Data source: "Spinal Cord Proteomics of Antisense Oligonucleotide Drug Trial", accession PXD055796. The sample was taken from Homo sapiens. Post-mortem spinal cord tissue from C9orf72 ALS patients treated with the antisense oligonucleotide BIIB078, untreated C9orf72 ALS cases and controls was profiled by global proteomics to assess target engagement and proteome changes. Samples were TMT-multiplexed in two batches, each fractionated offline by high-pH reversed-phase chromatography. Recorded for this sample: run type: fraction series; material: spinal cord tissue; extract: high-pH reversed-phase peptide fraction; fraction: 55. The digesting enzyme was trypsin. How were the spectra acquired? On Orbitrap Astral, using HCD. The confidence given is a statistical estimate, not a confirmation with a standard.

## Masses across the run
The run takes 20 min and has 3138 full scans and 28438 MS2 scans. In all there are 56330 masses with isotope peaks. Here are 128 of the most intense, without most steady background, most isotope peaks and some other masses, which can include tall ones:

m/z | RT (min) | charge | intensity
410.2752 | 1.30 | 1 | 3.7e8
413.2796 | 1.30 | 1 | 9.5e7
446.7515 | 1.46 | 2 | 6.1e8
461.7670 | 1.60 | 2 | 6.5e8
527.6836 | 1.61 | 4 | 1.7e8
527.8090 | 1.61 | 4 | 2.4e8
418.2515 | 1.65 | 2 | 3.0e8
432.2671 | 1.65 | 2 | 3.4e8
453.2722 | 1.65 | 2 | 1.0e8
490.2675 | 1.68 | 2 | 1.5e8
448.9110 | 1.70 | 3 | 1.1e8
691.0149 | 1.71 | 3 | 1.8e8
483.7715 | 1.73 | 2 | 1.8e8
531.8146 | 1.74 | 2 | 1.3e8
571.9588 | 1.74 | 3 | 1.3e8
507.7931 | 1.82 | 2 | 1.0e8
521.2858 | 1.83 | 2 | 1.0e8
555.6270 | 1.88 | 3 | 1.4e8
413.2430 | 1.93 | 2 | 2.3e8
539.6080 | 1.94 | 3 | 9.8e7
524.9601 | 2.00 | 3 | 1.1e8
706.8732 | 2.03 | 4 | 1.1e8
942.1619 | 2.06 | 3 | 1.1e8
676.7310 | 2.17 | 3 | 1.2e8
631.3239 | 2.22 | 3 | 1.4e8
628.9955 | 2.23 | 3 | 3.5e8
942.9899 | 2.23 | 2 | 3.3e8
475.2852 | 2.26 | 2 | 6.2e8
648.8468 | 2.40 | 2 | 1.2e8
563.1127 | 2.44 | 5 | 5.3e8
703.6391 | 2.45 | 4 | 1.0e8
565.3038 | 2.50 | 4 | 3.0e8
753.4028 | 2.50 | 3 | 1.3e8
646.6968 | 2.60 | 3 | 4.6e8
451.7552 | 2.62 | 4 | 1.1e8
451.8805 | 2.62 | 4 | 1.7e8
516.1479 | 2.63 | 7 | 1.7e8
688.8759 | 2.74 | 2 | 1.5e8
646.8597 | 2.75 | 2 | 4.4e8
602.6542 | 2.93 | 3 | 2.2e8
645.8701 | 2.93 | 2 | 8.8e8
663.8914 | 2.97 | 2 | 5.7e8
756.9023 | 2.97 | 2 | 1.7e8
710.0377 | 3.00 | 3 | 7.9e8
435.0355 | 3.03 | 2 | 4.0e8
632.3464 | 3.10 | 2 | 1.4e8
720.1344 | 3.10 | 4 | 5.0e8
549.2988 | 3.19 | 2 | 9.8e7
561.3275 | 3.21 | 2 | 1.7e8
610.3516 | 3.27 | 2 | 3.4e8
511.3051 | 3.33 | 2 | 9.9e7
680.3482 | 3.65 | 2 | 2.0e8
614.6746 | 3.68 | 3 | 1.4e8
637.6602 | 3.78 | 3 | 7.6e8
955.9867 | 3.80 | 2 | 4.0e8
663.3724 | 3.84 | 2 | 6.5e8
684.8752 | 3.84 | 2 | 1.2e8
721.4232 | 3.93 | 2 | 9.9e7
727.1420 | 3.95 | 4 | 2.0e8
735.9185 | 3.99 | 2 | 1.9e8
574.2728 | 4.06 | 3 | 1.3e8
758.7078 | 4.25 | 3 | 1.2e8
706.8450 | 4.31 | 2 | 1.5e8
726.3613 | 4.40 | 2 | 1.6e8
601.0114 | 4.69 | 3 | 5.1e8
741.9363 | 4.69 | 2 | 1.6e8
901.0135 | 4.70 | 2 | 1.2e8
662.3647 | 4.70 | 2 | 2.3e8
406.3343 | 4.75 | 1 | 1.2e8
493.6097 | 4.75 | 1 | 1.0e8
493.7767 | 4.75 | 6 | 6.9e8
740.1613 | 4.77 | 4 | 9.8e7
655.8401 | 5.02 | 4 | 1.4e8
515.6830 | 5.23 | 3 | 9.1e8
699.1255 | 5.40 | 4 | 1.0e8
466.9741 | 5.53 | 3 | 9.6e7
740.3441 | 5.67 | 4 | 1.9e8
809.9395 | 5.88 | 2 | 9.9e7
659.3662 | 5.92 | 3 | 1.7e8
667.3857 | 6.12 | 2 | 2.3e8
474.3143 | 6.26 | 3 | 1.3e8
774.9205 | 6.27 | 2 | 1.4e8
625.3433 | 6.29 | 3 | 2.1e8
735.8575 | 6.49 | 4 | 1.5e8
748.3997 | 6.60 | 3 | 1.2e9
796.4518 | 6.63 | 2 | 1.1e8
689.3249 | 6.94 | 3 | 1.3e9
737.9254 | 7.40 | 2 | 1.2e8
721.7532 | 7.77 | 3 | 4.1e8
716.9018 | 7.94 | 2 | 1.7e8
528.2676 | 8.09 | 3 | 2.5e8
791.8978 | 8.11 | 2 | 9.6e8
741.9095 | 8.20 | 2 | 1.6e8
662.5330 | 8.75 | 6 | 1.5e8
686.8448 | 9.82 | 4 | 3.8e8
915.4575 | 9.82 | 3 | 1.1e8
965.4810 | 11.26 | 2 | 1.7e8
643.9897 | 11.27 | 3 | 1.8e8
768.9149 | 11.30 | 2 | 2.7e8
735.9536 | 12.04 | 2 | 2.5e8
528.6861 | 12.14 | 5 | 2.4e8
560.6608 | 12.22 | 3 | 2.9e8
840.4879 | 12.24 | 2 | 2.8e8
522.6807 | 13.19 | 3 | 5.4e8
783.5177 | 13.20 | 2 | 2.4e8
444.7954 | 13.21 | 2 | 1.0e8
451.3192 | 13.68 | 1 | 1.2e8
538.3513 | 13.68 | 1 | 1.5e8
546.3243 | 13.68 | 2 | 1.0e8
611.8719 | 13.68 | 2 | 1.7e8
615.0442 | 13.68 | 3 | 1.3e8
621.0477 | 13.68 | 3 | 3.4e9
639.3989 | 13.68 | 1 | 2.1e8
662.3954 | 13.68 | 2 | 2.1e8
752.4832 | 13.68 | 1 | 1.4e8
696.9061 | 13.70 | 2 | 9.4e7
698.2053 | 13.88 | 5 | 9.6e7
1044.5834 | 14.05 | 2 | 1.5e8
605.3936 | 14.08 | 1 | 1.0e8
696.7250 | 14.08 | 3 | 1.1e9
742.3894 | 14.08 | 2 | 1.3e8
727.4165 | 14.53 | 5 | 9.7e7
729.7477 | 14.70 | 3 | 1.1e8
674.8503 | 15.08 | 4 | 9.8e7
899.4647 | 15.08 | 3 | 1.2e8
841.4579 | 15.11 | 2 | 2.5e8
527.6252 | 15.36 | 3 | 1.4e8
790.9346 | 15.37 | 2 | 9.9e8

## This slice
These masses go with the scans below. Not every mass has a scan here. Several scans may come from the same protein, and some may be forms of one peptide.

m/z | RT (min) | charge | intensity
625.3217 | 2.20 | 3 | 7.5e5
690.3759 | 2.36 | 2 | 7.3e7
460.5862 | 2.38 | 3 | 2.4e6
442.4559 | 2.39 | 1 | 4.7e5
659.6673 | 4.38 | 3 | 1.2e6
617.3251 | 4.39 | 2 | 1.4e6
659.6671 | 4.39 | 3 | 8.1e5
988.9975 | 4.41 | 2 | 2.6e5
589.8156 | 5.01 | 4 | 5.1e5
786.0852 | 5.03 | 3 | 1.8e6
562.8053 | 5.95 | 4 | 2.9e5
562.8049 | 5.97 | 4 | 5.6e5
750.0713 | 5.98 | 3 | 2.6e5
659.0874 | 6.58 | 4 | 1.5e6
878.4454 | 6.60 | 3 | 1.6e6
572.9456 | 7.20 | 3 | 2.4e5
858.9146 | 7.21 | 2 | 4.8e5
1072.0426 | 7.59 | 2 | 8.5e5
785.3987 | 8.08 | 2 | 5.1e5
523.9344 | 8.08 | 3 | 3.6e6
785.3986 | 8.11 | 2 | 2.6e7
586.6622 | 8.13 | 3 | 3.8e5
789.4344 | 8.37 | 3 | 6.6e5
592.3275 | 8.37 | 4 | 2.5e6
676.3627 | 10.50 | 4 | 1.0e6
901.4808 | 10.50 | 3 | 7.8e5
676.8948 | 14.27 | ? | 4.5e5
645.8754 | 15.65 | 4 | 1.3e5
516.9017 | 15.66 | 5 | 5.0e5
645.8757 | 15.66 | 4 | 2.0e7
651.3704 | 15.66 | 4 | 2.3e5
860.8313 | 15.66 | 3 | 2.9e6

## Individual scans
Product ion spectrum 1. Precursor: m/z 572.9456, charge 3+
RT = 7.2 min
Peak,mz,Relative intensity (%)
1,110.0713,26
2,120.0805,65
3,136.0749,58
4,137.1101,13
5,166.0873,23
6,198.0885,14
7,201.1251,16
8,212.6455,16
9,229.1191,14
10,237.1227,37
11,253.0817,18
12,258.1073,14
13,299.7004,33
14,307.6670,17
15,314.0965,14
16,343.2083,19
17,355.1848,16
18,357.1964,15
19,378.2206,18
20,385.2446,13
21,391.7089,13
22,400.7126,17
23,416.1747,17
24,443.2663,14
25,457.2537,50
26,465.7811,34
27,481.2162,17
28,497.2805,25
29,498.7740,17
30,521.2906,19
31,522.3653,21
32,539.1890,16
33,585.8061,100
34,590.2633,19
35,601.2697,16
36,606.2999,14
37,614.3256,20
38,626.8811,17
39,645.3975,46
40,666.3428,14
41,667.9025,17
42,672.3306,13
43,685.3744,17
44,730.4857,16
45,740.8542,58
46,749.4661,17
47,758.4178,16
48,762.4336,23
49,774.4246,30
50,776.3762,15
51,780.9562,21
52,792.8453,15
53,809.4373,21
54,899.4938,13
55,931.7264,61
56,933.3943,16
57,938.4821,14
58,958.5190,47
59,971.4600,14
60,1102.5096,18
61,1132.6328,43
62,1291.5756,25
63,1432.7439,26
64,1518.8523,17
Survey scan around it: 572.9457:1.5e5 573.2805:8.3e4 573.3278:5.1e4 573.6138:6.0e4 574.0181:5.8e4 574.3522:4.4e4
Likeliest peptide: [TMTpro]-DGHVSLQEYM[Oxidation]AF [confident]
From: Spectrin alpha chain, non-erythrocytic 1 (SPTAN1, Q13813)
Marked peaks: 110.0713 Imm-H | 120.0805 Imm-F | 136.0749 Imm-Y | 166.0873 y1 | 237.1227 y2 | 307.6670 b3++ | 357.1964 b4++ | 391.7089 b5-H2O++ | 400.7126 b5++ | 457.2537 b6++ | 521.2906 b7++ | 585.8061 b8++ | 614.3256 b3 | 740.8542 b10++ | 776.3762 b11++

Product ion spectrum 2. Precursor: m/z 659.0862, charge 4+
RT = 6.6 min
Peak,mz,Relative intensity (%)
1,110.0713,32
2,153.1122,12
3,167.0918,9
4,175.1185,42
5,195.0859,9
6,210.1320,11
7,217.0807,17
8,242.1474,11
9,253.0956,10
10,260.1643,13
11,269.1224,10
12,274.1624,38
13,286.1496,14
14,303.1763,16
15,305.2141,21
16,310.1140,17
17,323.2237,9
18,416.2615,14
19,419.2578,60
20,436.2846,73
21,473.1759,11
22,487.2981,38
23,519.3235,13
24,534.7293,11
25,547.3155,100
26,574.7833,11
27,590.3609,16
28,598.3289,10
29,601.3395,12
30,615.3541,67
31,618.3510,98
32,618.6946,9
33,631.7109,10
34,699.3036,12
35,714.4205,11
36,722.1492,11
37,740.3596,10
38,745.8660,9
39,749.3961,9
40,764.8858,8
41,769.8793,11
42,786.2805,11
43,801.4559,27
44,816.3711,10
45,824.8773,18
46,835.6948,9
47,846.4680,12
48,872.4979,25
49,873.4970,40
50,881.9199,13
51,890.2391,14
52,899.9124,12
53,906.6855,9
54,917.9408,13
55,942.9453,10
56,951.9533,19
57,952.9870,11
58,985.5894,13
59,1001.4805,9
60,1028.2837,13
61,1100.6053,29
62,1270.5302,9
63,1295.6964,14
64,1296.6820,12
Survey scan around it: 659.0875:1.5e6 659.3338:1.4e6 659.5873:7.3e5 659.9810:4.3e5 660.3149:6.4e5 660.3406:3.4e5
Likeliest peptide: [TMTpro]-NQALN[Deamidated]TDNYGHDLASVQALQR [fairly confident]
From: Spectrin alpha chain, non-erythrocytic 1 (SPTAN1, Q13813)
Marked peaks: 110.0713 Imm-H | 167.0918 GH-CO internal | 175.1185 y1 | 195.0859 GH internal | 217.0807 N[Deamidated]T internal | 242.1474 LQ internal | 286.1496 y2-NH3 | 303.1763 y2 | 305.2141 cleaved tag | 310.1140 GHD internal | 416.2615 y3 | 419.2578 b1 | 473.1759 YGHD internal | 487.2981 y4 | 519.3235 a2 | 547.3155 b2 | 590.3609 a3 | 598.3289 y5-NH3 | 615.3541 y5 | 618.3510 b3 | 714.4205 y6 | 801.4559 y7 | 816.3711 b12-NH3++ | 824.8773 b12++ | 846.4680 b5 | 872.4979 y8 | 942.9453 y17-H2O++ | 951.9533 y17++ | 985.5894 y9 | 1001.4805 b16-NH3++ | 1100.6053 y10

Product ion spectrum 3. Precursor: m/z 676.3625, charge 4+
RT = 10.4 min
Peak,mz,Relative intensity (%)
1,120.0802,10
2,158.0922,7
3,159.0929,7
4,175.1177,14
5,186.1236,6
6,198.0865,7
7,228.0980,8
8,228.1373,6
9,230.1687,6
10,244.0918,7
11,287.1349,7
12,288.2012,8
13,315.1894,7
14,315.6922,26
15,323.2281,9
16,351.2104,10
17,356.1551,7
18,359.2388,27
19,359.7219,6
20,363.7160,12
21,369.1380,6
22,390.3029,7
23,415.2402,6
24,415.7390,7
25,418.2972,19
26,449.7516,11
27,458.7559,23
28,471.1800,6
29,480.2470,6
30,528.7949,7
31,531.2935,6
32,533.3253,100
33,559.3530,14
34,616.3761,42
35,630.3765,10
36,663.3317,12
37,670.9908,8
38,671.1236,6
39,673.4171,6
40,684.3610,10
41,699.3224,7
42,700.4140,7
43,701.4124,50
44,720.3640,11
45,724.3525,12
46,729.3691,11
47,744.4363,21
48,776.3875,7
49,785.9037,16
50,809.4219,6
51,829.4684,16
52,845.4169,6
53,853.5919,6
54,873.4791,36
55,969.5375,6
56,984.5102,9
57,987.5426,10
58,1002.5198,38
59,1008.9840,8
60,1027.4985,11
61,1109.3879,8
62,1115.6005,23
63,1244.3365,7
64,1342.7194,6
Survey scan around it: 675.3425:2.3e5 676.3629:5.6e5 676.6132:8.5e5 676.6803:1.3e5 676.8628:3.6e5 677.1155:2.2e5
Likeliest peptide: [TMTpro]-LDPAQSASREN[Deamidated]LLEEQGSIALR [fairly confident]
From: Spectrin alpha chain, non-erythrocytic 1 (SPTAN1, Q13813)
Marked peaks: 158.0922 y1-NH3 | 175.1177 y1 | 287.1349 AQS internal | 288.2012 y2 | 359.2388 y3 | 363.7160 y7-H2O++ | 390.3029 a1 | 418.2972 b1 | 533.3253 b2 | 559.3530 y5 | 616.3761 y6 | 630.3765 b3 | 673.4171 a4 | 701.4124 b4 | 729.3691 b11-NH3++ | 744.4363 y7 | 785.9037 b12-NH3++ | 829.4684 b5 | 873.4791 y8 | 969.5375 b7-H2O | 984.5102 y9-H2O | 987.5426 b7 | 1002.5198 y9 | 1115.6005 y10

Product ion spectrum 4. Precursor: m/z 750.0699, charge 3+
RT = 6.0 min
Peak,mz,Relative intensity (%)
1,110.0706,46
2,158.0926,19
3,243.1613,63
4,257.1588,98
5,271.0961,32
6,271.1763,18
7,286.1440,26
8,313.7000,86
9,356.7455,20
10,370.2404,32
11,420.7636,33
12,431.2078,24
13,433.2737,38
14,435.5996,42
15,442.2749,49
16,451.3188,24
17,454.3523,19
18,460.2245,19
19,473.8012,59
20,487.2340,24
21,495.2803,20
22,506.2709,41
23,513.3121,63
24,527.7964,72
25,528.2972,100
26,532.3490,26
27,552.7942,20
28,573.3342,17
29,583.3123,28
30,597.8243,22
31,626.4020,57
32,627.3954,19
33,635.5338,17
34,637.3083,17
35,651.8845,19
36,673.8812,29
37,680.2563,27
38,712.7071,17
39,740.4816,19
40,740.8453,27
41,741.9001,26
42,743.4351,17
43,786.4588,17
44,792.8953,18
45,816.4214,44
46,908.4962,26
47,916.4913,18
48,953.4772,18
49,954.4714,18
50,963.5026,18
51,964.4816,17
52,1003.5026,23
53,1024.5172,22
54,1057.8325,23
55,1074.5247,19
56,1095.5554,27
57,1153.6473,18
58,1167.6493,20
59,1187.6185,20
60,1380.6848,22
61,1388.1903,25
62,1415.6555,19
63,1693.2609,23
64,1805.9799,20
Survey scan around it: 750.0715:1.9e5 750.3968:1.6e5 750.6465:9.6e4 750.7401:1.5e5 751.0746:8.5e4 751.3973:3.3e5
Likeliest peptide: [TMTpro]-HALLEADVAAHQDRIDGI [confident]
From: Spectrin alpha chain, non-erythrocytic 1 (SPTAN1, Q13813)
Marked peaks: 110.0706 Imm-H | 257.1588 b2++ | 286.1440 y3-H2O | 313.7000 b3++ | 370.2404 b4++ | 442.2749 b1 | 513.3121 b2 | 527.7964 b7++ | 573.3342 y5 | 597.8243 y11++ | 626.4020 b3 | 816.4214 y7 | 916.4913 b14++ | 953.4772 y8 | 1024.5172 y9 | 1095.5554 y10 | 1153.6473 b8 | 1380.6848 y13

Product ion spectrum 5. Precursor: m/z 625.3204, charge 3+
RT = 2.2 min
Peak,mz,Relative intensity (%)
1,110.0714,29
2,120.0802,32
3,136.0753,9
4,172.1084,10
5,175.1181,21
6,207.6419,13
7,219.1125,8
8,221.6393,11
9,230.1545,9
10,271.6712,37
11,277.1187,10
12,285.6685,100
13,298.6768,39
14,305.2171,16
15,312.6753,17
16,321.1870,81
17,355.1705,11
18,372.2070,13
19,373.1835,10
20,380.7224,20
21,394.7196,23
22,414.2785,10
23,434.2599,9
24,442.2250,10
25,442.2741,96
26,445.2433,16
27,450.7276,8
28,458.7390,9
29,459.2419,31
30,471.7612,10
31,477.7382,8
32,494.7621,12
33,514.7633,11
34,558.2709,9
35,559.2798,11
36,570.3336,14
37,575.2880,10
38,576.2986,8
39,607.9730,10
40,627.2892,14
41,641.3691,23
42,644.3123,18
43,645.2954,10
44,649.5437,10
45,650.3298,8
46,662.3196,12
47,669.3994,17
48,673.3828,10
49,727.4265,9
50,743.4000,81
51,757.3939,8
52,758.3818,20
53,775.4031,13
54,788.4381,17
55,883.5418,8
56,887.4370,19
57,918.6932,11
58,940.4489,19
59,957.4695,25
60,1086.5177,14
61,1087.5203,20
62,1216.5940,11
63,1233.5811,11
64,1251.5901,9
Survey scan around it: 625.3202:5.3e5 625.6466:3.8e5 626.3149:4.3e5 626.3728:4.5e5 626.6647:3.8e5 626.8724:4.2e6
Likeliest peptide: [TMTpro]-HQAFEAE[Dehydrated]LSANQSR [leaning]; [TMTpro]-HQAFEAELS[Dehydrated]ANQSR [doubtful]
Too few site-determining ions to place the modification firmly.
From: Spectrin alpha chain, non-erythrocytic 1 (SPTAN1, Q13813)
Marked peaks for the first candidate: 110.0714 Imm-H | 120.0802 Imm-F | 175.1181 y1 | 219.1125 AF internal | 221.6393 b1++ | 277.1187 FE internal | 285.6685 b2++ | 312.6753 b3-NH3++ | 321.1870 b3++ | 373.1835 y3-NH3 | 394.7196 b4++ | 414.2785 a1 | 442.2741 b1 | 450.7276 b5-NH3++ | 459.2419 b5++ | 494.7621 b6++ | 570.3336 b2 | 575.2880 y5 | 641.3691 b3 | 644.3123 y6-H2O | 645.2954 y6-NH3 | 650.3298 b9++ | 662.3196 y6 | 757.3939 y7-H2O | 758.3818 y7-NH3 | 775.4031 y7 | 788.4381 b4 | 940.4489 y9-NH3 | 957.4695 y9 | 1086.5177 y10 | 1233.5811 y11

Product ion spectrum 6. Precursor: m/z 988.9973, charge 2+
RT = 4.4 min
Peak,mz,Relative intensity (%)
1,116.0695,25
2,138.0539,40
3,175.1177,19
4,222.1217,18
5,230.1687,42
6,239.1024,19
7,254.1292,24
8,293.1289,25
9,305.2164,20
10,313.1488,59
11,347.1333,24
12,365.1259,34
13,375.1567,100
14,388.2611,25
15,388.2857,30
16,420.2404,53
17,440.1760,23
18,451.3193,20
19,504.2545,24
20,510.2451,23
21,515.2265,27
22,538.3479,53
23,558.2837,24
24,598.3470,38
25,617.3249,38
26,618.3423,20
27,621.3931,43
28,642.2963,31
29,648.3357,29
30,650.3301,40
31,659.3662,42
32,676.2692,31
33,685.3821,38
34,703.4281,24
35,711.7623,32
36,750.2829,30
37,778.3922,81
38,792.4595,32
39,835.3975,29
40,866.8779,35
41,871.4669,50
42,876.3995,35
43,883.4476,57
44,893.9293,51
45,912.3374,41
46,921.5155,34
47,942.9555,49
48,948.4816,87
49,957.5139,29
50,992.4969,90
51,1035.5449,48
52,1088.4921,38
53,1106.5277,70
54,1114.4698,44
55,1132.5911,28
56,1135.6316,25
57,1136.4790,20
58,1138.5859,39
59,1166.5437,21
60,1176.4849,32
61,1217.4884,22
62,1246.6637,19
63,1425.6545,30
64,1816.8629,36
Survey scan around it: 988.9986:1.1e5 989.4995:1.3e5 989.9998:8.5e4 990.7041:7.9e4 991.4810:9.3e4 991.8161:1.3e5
Likeliest peptide: [TMTpro]-DTEQVDNWM[Oxidation]SK[TMTpro] [confident]
From: Spectrin alpha chain, non-erythrocytic 1 (SPTAN1, Q13813)
Marked peaks: 305.2164 cleaved tag | 420.2404 b1 | 451.3193 y1 | 515.2265 VDNW internal | 538.3479 y2 | 650.3301 b3 | 685.3821 y3 | 778.3922 b4 | 871.4669 y4 | 921.5155 y5-CH4SO | 1106.5277 b7

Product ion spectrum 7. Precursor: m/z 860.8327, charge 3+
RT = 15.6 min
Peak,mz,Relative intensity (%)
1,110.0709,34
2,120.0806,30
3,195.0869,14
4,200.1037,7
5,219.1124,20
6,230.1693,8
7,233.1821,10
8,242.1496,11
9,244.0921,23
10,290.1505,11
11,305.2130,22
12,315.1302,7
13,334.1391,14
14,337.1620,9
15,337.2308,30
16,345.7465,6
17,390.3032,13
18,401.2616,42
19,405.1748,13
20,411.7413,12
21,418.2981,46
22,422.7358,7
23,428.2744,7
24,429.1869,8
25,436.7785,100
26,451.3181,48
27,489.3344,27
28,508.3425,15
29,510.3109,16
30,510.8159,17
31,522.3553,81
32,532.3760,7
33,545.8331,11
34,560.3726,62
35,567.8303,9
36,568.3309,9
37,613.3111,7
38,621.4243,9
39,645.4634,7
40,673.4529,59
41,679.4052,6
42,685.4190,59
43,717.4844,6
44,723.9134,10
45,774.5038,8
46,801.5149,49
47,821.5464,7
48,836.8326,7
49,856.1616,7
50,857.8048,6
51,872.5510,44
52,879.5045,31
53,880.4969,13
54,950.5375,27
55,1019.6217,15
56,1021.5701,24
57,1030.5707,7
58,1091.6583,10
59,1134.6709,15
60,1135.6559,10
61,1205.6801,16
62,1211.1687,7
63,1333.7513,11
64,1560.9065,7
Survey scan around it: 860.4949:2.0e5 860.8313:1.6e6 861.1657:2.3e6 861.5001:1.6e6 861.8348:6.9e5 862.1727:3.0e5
Likeliest peptide: [TMTpro]-IAALQAFADQLIAAGHYAK[TMTpro] [confident]
From: Spectrin alpha chain, non-erythrocytic 1 (SPTAN1, Q13813)
Marked peaks: 110.0709 Imm-H | 120.0806 Imm-F | 195.0869 GH internal | 200.1037 QA internal | 219.1124 AF internal | 242.1496 LQ internal | 244.0921 DQ internal | 290.1505 AFA internal | 305.2130 cleaved tag | 315.1302 ADQ internal | 334.1391 FAD internal | 337.1620 AAGH internal | 390.3032 a1 | 405.1748 AFAD internal | 411.7413 y4++ | 418.2981 b1 | 429.1869 AGHY internal | 451.3181 y1 | 489.3344 b2 | 522.3553 y2 | 532.3760 a3 | 560.3726 b3 | 567.8303 y8++ | 568.3309 y8++ M+1 | 645.4634 a4 | 673.4529 b4 | 685.4190 y3 | 801.5149 b5 | 872.5510 b6 | 879.5045 y5 | 950.5375 y6 | 1019.6217 b7 | 1021.5701 y7 | 1134.6709 y8 | 1205.6801 b9 | 1333.7513 b10

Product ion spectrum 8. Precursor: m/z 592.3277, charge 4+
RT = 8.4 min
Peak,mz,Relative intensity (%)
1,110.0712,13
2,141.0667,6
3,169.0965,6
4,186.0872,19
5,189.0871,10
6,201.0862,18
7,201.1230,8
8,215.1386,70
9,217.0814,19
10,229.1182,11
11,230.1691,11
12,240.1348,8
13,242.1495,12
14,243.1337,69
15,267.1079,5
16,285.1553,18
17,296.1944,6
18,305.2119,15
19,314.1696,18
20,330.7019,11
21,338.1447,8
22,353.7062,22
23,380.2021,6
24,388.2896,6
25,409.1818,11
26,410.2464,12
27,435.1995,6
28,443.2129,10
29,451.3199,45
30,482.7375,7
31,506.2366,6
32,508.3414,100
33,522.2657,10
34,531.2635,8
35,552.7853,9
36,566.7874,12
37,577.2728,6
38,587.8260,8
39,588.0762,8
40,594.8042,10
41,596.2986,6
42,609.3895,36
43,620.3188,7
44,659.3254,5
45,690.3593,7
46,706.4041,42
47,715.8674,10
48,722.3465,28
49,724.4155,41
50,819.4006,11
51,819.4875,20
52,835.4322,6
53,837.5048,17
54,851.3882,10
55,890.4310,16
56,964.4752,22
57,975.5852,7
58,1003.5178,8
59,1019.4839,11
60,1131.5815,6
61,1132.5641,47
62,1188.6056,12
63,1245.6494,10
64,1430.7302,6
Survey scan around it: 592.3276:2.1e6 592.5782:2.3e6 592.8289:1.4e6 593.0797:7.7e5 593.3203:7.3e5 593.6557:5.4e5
Likeliest peptide: LEAELAAHEPAIQGVLDTGK[TMTpro] [confident]
From: Spectrin alpha chain, non-erythrocytic 1 (SPTAN1, Q13813)
Marked peaks: 110.0712 Imm-H | 169.0965 PA internal | 186.0872 QG internal | 189.0871 DT-CO internal | 201.0862 EA internal | 201.1230 LD-CO internal | 215.1386 a2 | 217.0814 DT internal | 229.1182 LD internal | 242.1495 IQ internal | 243.1337 b2 | 267.1079 HE internal | 285.1553 QGV internal | 296.1944 y3-H2O++ | 305.2119 cleaved tag | 314.1696 b3 | 338.1447 AHE internal | 353.7062 y4-H2O++ | 409.1818 AAHE internal | 410.2464 y5-H2O++ | 435.1995 AHEP internal | 443.2129 b4 | 451.3199 y1 | 482.7375 b9++ | 508.3414 y2 | 522.2657 b10-H2O++ | 531.2635 b10++ | 566.7874 b11++ | 587.8260 precursor-H2O++++ | 588.0762 precursor-NH3++++ | 609.3895 y3 | 706.4041 y4-H2O | 715.8674 b14++ | 724.4155 y4 | 819.4875 y5-H2O | 835.4322 b8 | 837.5048 y5 | 964.4752 b9 | 975.5852 y7-H2O | 1132.5641 b11 | 1245.6494 b12 | 1430.7302 b14

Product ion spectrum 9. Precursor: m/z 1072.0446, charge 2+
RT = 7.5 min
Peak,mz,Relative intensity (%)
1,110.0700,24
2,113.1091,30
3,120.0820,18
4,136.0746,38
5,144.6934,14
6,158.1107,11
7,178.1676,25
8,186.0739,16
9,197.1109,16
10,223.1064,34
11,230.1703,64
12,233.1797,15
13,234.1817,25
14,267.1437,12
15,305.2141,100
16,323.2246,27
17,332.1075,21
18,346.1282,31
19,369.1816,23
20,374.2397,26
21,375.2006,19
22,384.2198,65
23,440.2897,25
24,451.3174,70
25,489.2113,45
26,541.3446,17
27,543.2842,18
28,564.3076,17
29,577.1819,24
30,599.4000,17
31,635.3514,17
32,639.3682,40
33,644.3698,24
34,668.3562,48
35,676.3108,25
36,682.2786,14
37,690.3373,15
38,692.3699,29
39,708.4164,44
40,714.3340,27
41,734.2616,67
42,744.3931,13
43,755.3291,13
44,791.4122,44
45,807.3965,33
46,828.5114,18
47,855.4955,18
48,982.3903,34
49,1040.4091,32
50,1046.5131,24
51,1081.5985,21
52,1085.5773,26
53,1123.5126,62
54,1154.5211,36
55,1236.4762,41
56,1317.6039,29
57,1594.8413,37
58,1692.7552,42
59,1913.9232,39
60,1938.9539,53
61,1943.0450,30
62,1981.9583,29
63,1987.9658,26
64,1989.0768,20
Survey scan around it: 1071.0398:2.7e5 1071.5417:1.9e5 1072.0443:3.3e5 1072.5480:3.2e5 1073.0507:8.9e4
Likeliest peptide: [TMTpro]-YEAFQDETFQEK[TMTpro] [fairly confident]
From: Hephaestin (HEPH, Q9BQS7)
Marked peaks: 120.0820 Imm-F | 136.0746 Imm-Y | 305.2141 cleaved tag | 440.2897 a1 | 451.3174 y1 | 543.2842 y6++ | 668.3562 b3 | 708.4164 y3 | 855.4955 y4 | 1085.5773 y6 | 1692.7552 b11

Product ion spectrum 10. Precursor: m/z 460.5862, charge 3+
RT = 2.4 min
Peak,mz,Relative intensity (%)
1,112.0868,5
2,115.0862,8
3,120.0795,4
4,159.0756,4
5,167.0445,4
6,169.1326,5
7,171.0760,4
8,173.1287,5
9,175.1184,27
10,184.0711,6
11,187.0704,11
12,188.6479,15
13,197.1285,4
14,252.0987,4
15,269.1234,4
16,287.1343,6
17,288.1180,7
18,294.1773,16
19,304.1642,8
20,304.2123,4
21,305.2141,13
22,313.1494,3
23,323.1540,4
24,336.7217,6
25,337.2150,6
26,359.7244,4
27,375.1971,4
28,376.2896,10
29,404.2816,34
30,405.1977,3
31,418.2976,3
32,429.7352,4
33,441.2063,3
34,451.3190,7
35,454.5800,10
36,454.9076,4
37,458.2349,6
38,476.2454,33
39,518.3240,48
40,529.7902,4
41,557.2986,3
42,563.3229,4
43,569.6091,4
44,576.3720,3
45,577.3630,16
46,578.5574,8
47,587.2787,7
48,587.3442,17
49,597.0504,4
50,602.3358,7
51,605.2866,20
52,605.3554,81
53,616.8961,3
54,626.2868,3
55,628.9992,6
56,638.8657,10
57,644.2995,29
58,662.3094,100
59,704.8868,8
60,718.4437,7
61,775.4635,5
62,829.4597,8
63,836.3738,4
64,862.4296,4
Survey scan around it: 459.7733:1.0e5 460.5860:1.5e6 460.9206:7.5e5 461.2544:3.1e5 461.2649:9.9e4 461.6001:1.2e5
Likeliest peptide: [TMTpro]-VNSLGETAER [confident]
From: Spectrin alpha chain, non-erythrocytic 1 (SPTAN1, Q13813)
Marked peaks: 112.0868 Imm-R-NH3 | 159.0756 GE-CO internal | 175.1184 y1 | 187.0704 GE internal | 287.1343 y2-NH3 | 288.1180 GET internal | 304.1642 y2 | 305.2141 cleaved tag | 375.1971 y3 | 376.2896 a1 | 404.2816 b1 | 454.5800 precursor-H2O+++ | 454.9076 precursor-NH3+++ | 458.2349 y4-H2O | 476.2454 y4 | 518.3240 b2 | 577.3630 a3 | 587.2787 y5-H2O | 587.3442 b3-H2O | 605.2866 y5 | 605.3554 b3 | 644.2995 y6-H2O | 662.3094 y6 | 718.4437 b4 | 775.4635 b5 | 862.4296 y8

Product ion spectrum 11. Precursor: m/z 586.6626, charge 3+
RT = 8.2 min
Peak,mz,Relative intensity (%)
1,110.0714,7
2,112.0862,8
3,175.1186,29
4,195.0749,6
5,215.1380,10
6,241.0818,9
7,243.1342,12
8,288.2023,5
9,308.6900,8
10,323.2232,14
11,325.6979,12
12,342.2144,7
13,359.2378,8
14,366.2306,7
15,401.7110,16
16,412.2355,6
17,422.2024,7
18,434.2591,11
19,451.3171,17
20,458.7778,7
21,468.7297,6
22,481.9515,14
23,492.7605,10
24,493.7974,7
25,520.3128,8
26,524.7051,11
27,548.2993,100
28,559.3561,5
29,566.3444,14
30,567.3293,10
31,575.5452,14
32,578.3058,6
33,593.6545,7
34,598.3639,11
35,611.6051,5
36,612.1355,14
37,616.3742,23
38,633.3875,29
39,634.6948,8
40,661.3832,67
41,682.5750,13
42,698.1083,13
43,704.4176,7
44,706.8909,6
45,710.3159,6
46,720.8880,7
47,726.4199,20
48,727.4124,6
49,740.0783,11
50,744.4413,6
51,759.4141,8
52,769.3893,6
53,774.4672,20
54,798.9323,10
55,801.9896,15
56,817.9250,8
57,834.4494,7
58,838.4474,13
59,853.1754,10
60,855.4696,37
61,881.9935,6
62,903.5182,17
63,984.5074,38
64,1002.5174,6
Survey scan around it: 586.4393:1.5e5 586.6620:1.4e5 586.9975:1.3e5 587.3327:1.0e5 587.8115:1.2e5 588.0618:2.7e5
Relative to scan 3, this peptide measures about 944.45 Da lighter. The peaks in common include scan 3's y1, y2, y3, y5, y6 and y7.
Likeliest peptide: [TMTpro]-ENLLEE[Dehydrated]QGSIALR [fairly confident]
From: Spectrin alpha chain, non-erythrocytic 1 (SPTAN1, Q13813)
Marked peaks: 112.0862 Imm-R-NH3 | 175.1186 y1 | 215.1380 LE-CO internal | 241.0818 EE[Dehydrated] internal | 243.1342 LE internal | 288.2023 y2 | 308.6900 y6++ | 342.2144 y3-NH3 | 359.2378 y3 | 434.2591 b1 | 492.7605 y9++ | 520.3128 a2 | 548.2993 b2 | 559.3561 y5 | 598.3639 y6-H2O | 616.3742 y6 | 633.3875 a3 | 661.3832 b3 | 726.4199 y7-H2O | 727.4124 y7-NH3 | 744.4413 y7 | 774.4672 b4 | 838.4474 y8-NH3 | 855.4696 y8 | 903.5182 b5 | 984.5074 y9

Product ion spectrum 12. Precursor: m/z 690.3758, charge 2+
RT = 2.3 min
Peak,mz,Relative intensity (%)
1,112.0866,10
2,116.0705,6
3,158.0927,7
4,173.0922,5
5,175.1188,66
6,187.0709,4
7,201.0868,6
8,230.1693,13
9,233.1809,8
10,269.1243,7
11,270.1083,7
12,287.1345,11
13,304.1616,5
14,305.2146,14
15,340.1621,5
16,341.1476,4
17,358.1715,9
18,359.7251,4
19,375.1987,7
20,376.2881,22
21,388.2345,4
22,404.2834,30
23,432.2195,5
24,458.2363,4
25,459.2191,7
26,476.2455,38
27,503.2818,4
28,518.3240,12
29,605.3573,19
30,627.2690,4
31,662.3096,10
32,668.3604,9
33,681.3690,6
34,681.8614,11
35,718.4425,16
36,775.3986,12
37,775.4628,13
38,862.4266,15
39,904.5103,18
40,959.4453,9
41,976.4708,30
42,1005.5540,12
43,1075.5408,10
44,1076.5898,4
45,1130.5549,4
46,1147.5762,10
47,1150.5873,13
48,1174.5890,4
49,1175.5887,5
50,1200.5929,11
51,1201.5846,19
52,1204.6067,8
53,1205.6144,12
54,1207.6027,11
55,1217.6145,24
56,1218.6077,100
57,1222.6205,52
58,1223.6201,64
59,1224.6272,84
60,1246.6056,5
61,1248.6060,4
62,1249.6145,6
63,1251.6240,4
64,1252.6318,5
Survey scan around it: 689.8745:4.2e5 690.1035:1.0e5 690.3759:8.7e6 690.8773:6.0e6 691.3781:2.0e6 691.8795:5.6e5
Same neutral mass as scan 10, in a different charge state and at about the same time. Recurring here: that scan's b4, b5, y1, y2, y3, y4, y6 and y8.
Likeliest peptide: [TMTpro]-VNSLGETAER [confident]
From: Spectrin alpha chain, non-erythrocytic 1 (SPTAN1, Q13813)
Marked peaks: 112.0866 Imm-R-NH3 | 158.0927 y1-NH3 | 173.0922 TA internal | 175.1188 y1 | 187.0709 GE internal | 201.0868 AE internal | 287.1345 y2-NH3 | 304.1616 y2 | 305.2146 cleaved tag | 358.1715 y3-NH3 | 375.1987 y3 | 376.2881 a1 | 404.2834 b1 | 458.2363 y4-H2O | 459.2191 y4-NH3 | 476.2455 y4 | 518.3240 b2 | 605.3573 b3 | 662.3096 y6 | 681.3690 precursor-H2O++ | 681.8614 precursor-NH3++ | 718.4425 b4 | 775.3986 y7 | 775.4628 b5 | 862.4266 y8 | 904.5103 b6 | 959.4453 y9-NH3 | 976.4708 y9 | 1005.5540 b7 | 1076.5898 b8

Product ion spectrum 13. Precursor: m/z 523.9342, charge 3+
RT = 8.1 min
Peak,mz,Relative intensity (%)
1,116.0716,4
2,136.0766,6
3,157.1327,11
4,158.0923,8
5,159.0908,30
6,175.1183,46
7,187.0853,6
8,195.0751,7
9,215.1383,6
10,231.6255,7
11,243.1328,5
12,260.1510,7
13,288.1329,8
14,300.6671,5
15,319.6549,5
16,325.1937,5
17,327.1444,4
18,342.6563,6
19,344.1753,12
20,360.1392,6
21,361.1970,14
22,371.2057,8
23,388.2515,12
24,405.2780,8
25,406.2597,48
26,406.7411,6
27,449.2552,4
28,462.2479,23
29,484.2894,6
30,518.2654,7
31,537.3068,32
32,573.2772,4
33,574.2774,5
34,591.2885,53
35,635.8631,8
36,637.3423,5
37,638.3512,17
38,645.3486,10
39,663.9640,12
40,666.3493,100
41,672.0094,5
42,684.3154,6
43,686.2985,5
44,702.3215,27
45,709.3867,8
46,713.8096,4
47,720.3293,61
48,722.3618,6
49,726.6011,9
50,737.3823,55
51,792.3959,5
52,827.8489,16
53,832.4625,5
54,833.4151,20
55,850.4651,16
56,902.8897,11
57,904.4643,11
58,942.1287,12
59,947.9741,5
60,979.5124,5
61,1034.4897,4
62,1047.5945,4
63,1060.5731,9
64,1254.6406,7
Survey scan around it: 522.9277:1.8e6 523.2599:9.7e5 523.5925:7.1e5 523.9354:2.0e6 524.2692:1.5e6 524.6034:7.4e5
Likeliest peptide: [TMTpro]-TMEALEETWR [confident]
From: Spectrin alpha chain, non-erythrocytic 1 (SPTAN1, Q13813)
Marked peaks: 158.0923 y1-NH3 | 159.0908 Imm-W | 175.1183 y1 | 215.1383 LE-CO internal | 231.6255 y3++ | 243.1328 LE internal | 288.1329 TW internal | 344.1753 y2-NH3 | 360.1392 EET internal | 361.1970 y2 | 406.2597 b1 | 462.2479 y3 | 518.2654 precursor-NH3+++ | 537.3068 b2 | 573.2772 y4-H2O | 591.2885 y4 | 638.3512 a3 | 666.3493 b3 | 702.3215 y5-H2O | 709.3867 a4 | 720.3293 y5 | 737.3823 b4 | 832.4625 b5-H2O | 833.4151 y6 | 850.4651 b5 | 904.4643 y7 | 979.5124 b6

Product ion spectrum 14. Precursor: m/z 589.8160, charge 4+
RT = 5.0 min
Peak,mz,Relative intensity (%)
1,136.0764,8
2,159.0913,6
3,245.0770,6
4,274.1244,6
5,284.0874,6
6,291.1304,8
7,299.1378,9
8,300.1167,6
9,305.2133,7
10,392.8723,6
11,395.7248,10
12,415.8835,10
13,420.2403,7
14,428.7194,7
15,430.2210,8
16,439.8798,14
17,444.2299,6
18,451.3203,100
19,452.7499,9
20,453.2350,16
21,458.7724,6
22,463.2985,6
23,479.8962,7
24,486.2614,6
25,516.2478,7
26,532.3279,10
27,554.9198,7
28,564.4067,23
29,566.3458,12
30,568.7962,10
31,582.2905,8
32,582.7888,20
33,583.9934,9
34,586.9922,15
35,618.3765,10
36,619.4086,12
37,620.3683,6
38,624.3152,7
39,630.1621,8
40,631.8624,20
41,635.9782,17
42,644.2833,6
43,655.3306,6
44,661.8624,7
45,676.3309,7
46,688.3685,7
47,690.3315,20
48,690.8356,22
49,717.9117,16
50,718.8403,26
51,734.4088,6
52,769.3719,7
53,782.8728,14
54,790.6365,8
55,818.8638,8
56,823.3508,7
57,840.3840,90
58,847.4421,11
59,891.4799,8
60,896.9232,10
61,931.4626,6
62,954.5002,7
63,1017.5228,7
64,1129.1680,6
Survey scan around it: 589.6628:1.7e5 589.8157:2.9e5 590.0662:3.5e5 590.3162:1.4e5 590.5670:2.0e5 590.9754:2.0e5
Likeliest peptide: [TMTpro]-DRVN[Deamidated]DVC[Carbamidomethyl]TNGQDLIK[TMTpro] [fairly confident]
From: Spectrin alpha chain, non-erythrocytic 1 (SPTAN1, Q13813)
Marked peaks: 305.2133 cleaved tag | 395.7248 b4++ | 420.2403 b1 | 444.2299 b5-H2O++ | 451.3203 y1 | 453.2350 b5++ | 564.4067 y2 | 582.7888 b7++ | 624.3152 b8-H2O++ | 690.3315 b9++ | 690.8356 b9++ M+1 | 718.8403 b10++ | 782.8728 b11++ | 840.3840 b12++ | 896.9232 b13++

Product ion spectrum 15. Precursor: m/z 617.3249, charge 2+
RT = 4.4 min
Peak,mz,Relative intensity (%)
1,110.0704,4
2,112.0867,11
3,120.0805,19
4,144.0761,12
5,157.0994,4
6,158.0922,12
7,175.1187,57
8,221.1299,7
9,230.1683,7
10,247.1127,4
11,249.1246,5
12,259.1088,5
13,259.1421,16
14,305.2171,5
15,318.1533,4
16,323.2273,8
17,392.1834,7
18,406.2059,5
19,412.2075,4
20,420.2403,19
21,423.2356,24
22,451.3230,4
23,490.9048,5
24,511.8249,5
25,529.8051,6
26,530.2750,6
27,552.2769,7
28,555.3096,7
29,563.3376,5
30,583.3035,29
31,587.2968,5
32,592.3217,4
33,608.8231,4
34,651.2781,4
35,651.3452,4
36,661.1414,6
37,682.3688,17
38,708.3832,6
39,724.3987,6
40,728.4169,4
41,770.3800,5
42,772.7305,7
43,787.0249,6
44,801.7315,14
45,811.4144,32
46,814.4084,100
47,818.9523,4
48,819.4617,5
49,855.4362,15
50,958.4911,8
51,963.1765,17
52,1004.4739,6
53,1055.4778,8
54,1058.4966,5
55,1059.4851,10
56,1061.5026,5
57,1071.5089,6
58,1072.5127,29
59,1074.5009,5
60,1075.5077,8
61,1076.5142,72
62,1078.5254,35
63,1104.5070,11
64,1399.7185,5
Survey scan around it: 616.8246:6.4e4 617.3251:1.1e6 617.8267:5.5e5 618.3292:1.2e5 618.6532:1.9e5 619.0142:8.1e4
Likeliest peptide: [TMTpro]-DYVEFTR [confident]
From: Spectrin alpha chain, non-erythrocytic 1 (SPTAN1, Q13813)
Marked peaks: 112.0867 Imm-R-NH3 | 120.0805 Imm-F | 158.0922 y1-NH3 | 175.1187 y1 | 221.1299 FT-CO internal | 249.1246 FT internal | 259.1421 y2-NH3 | 392.1834 YVE internal | 406.2059 y3-NH3 | 420.2403 b1 | 423.2356 y3 | 552.2769 y4 | 555.3096 a2 | 583.3035 b2 | 651.3452 y5 | 682.3688 b3 | 811.4144 b4 | 814.4084 y6 | 958.4911 b5

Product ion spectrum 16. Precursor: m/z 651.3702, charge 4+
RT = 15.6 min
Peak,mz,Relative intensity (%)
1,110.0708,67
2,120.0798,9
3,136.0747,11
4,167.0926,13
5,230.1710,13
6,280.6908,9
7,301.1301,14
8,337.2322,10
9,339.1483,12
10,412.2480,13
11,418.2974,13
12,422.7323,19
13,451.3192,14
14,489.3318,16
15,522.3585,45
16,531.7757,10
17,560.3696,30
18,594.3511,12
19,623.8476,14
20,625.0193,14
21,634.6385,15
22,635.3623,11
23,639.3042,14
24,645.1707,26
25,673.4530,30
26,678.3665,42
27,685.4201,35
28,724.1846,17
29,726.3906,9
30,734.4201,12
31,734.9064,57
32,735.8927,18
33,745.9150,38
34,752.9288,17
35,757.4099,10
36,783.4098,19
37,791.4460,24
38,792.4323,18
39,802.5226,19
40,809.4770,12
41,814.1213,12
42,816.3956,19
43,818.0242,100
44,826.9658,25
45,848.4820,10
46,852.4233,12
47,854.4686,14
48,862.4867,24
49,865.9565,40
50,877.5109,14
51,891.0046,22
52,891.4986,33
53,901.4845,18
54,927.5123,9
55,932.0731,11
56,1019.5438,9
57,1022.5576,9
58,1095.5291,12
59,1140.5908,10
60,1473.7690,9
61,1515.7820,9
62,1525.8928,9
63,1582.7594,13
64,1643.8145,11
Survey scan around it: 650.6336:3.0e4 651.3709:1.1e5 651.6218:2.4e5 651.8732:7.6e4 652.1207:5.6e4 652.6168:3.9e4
Likeliest peptide: no confident match

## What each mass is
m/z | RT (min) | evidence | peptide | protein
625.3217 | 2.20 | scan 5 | [TMTpro]-HQAFEAE[Dehydrated]LSANQSR (site uncertain) | SPTAN1
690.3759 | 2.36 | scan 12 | [TMTpro]-VNSLGETAER | SPTAN1
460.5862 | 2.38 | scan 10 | [TMTpro]-VNSLGETAER | SPTAN1
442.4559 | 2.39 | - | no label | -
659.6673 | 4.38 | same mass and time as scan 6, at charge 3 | [TMTpro]-DTEQVDNWM[Oxidation]SK[TMTpro] | SPTAN1
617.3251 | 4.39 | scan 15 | [TMTpro]-DYVEFTR | SPTAN1
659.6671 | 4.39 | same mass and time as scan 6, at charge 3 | [TMTpro]-DTEQVDNWM[Oxidation]SK[TMTpro] | SPTAN1
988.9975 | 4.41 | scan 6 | [TMTpro]-DTEQVDNWM[Oxidation]SK[TMTpro] | SPTAN1
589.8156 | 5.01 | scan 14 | [TMTpro]-DRVN[Deamidated]DVC[Carbamidomethyl]TNGQDLIK[TMTpro] | SPTAN1
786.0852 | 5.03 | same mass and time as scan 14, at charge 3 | [TMTpro]-DRVN[Deamidated]DVC[Carbamidomethyl]TNGQDLIK[TMTpro] | SPTAN1
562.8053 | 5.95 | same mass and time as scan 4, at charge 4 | [TMTpro]-HALLEADVAAHQDRIDGI | SPTAN1
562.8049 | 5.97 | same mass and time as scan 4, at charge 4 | [TMTpro]-HALLEADVAAHQDRIDGI | SPTAN1
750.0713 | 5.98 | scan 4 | [TMTpro]-HALLEADVAAHQDRIDGI | SPTAN1
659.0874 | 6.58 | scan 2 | [TMTpro]-NQALN[Deamidated]TDNYGHDLASVQALQR | SPTAN1
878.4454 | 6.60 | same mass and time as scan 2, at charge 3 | [TMTpro]-NQALN[Deamidated]TDNYGHDLASVQALQR | SPTAN1
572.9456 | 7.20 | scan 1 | [TMTpro]-DGHVSLQEYM[Oxidation]AF | SPTAN1
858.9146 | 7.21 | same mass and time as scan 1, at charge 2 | [TMTpro]-DGHVSLQEYM[Oxidation]AF | SPTAN1
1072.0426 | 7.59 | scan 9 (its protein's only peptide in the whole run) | [TMTpro]-YEAFQDETFQEK[TMTpro] | HEPH (rests on one peptide)
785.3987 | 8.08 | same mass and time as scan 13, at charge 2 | [TMTpro]-TMEALEETWR | SPTAN1
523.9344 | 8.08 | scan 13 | [TMTpro]-TMEALEETWR | SPTAN1
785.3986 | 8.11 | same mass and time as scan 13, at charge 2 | [TMTpro]-TMEALEETWR | SPTAN1
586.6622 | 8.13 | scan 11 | [TMTpro]-ENLLEE[Dehydrated]QGSIALR | SPTAN1
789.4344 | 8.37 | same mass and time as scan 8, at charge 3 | LEAELAAHEPAIQGVLDTGK[TMTpro] | SPTAN1
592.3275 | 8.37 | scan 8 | LEAELAAHEPAIQGVLDTGK[TMTpro] | SPTAN1
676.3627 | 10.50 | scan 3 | [TMTpro]-LDPAQSASREN[Deamidated]LLEEQGSIALR | SPTAN1
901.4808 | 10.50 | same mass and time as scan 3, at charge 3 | [TMTpro]-LDPAQSASREN[Deamidated]LLEEQGSIALR | SPTAN1
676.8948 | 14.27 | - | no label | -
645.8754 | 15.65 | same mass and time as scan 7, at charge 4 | [TMTpro]-IAALQAFADQLIAAGHYAK[TMTpro] | SPTAN1
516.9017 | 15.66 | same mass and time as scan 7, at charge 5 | [TMTpro]-IAALQAFADQLIAAGHYAK[TMTpro] | SPTAN1
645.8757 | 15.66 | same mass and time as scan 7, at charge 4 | [TMTpro]-IAALQAFADQLIAAGHYAK[TMTpro] | SPTAN1
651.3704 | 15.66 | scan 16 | no label | -
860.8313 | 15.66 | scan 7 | [TMTpro]-IAALQAFADQLIAAGHYAK[TMTpro] | SPTAN1

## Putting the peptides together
- Scans 1, 2, 3, 4, 5, 6, 7, 8, 10, 11, 12, 13, 14 and 15: 13 peptides of Spectrin alpha chain, non-erythrocytic 1 (SPTAN1, Q13813). These scans cover residues 475-485, 614-627, 720-737, 1024-1045, 1253-1273, 1289-1298, 1501-1519, 1809-1828, 1924-1938, 2171-2180, 2383-2394 and 2461-2467 of its 2472 residues.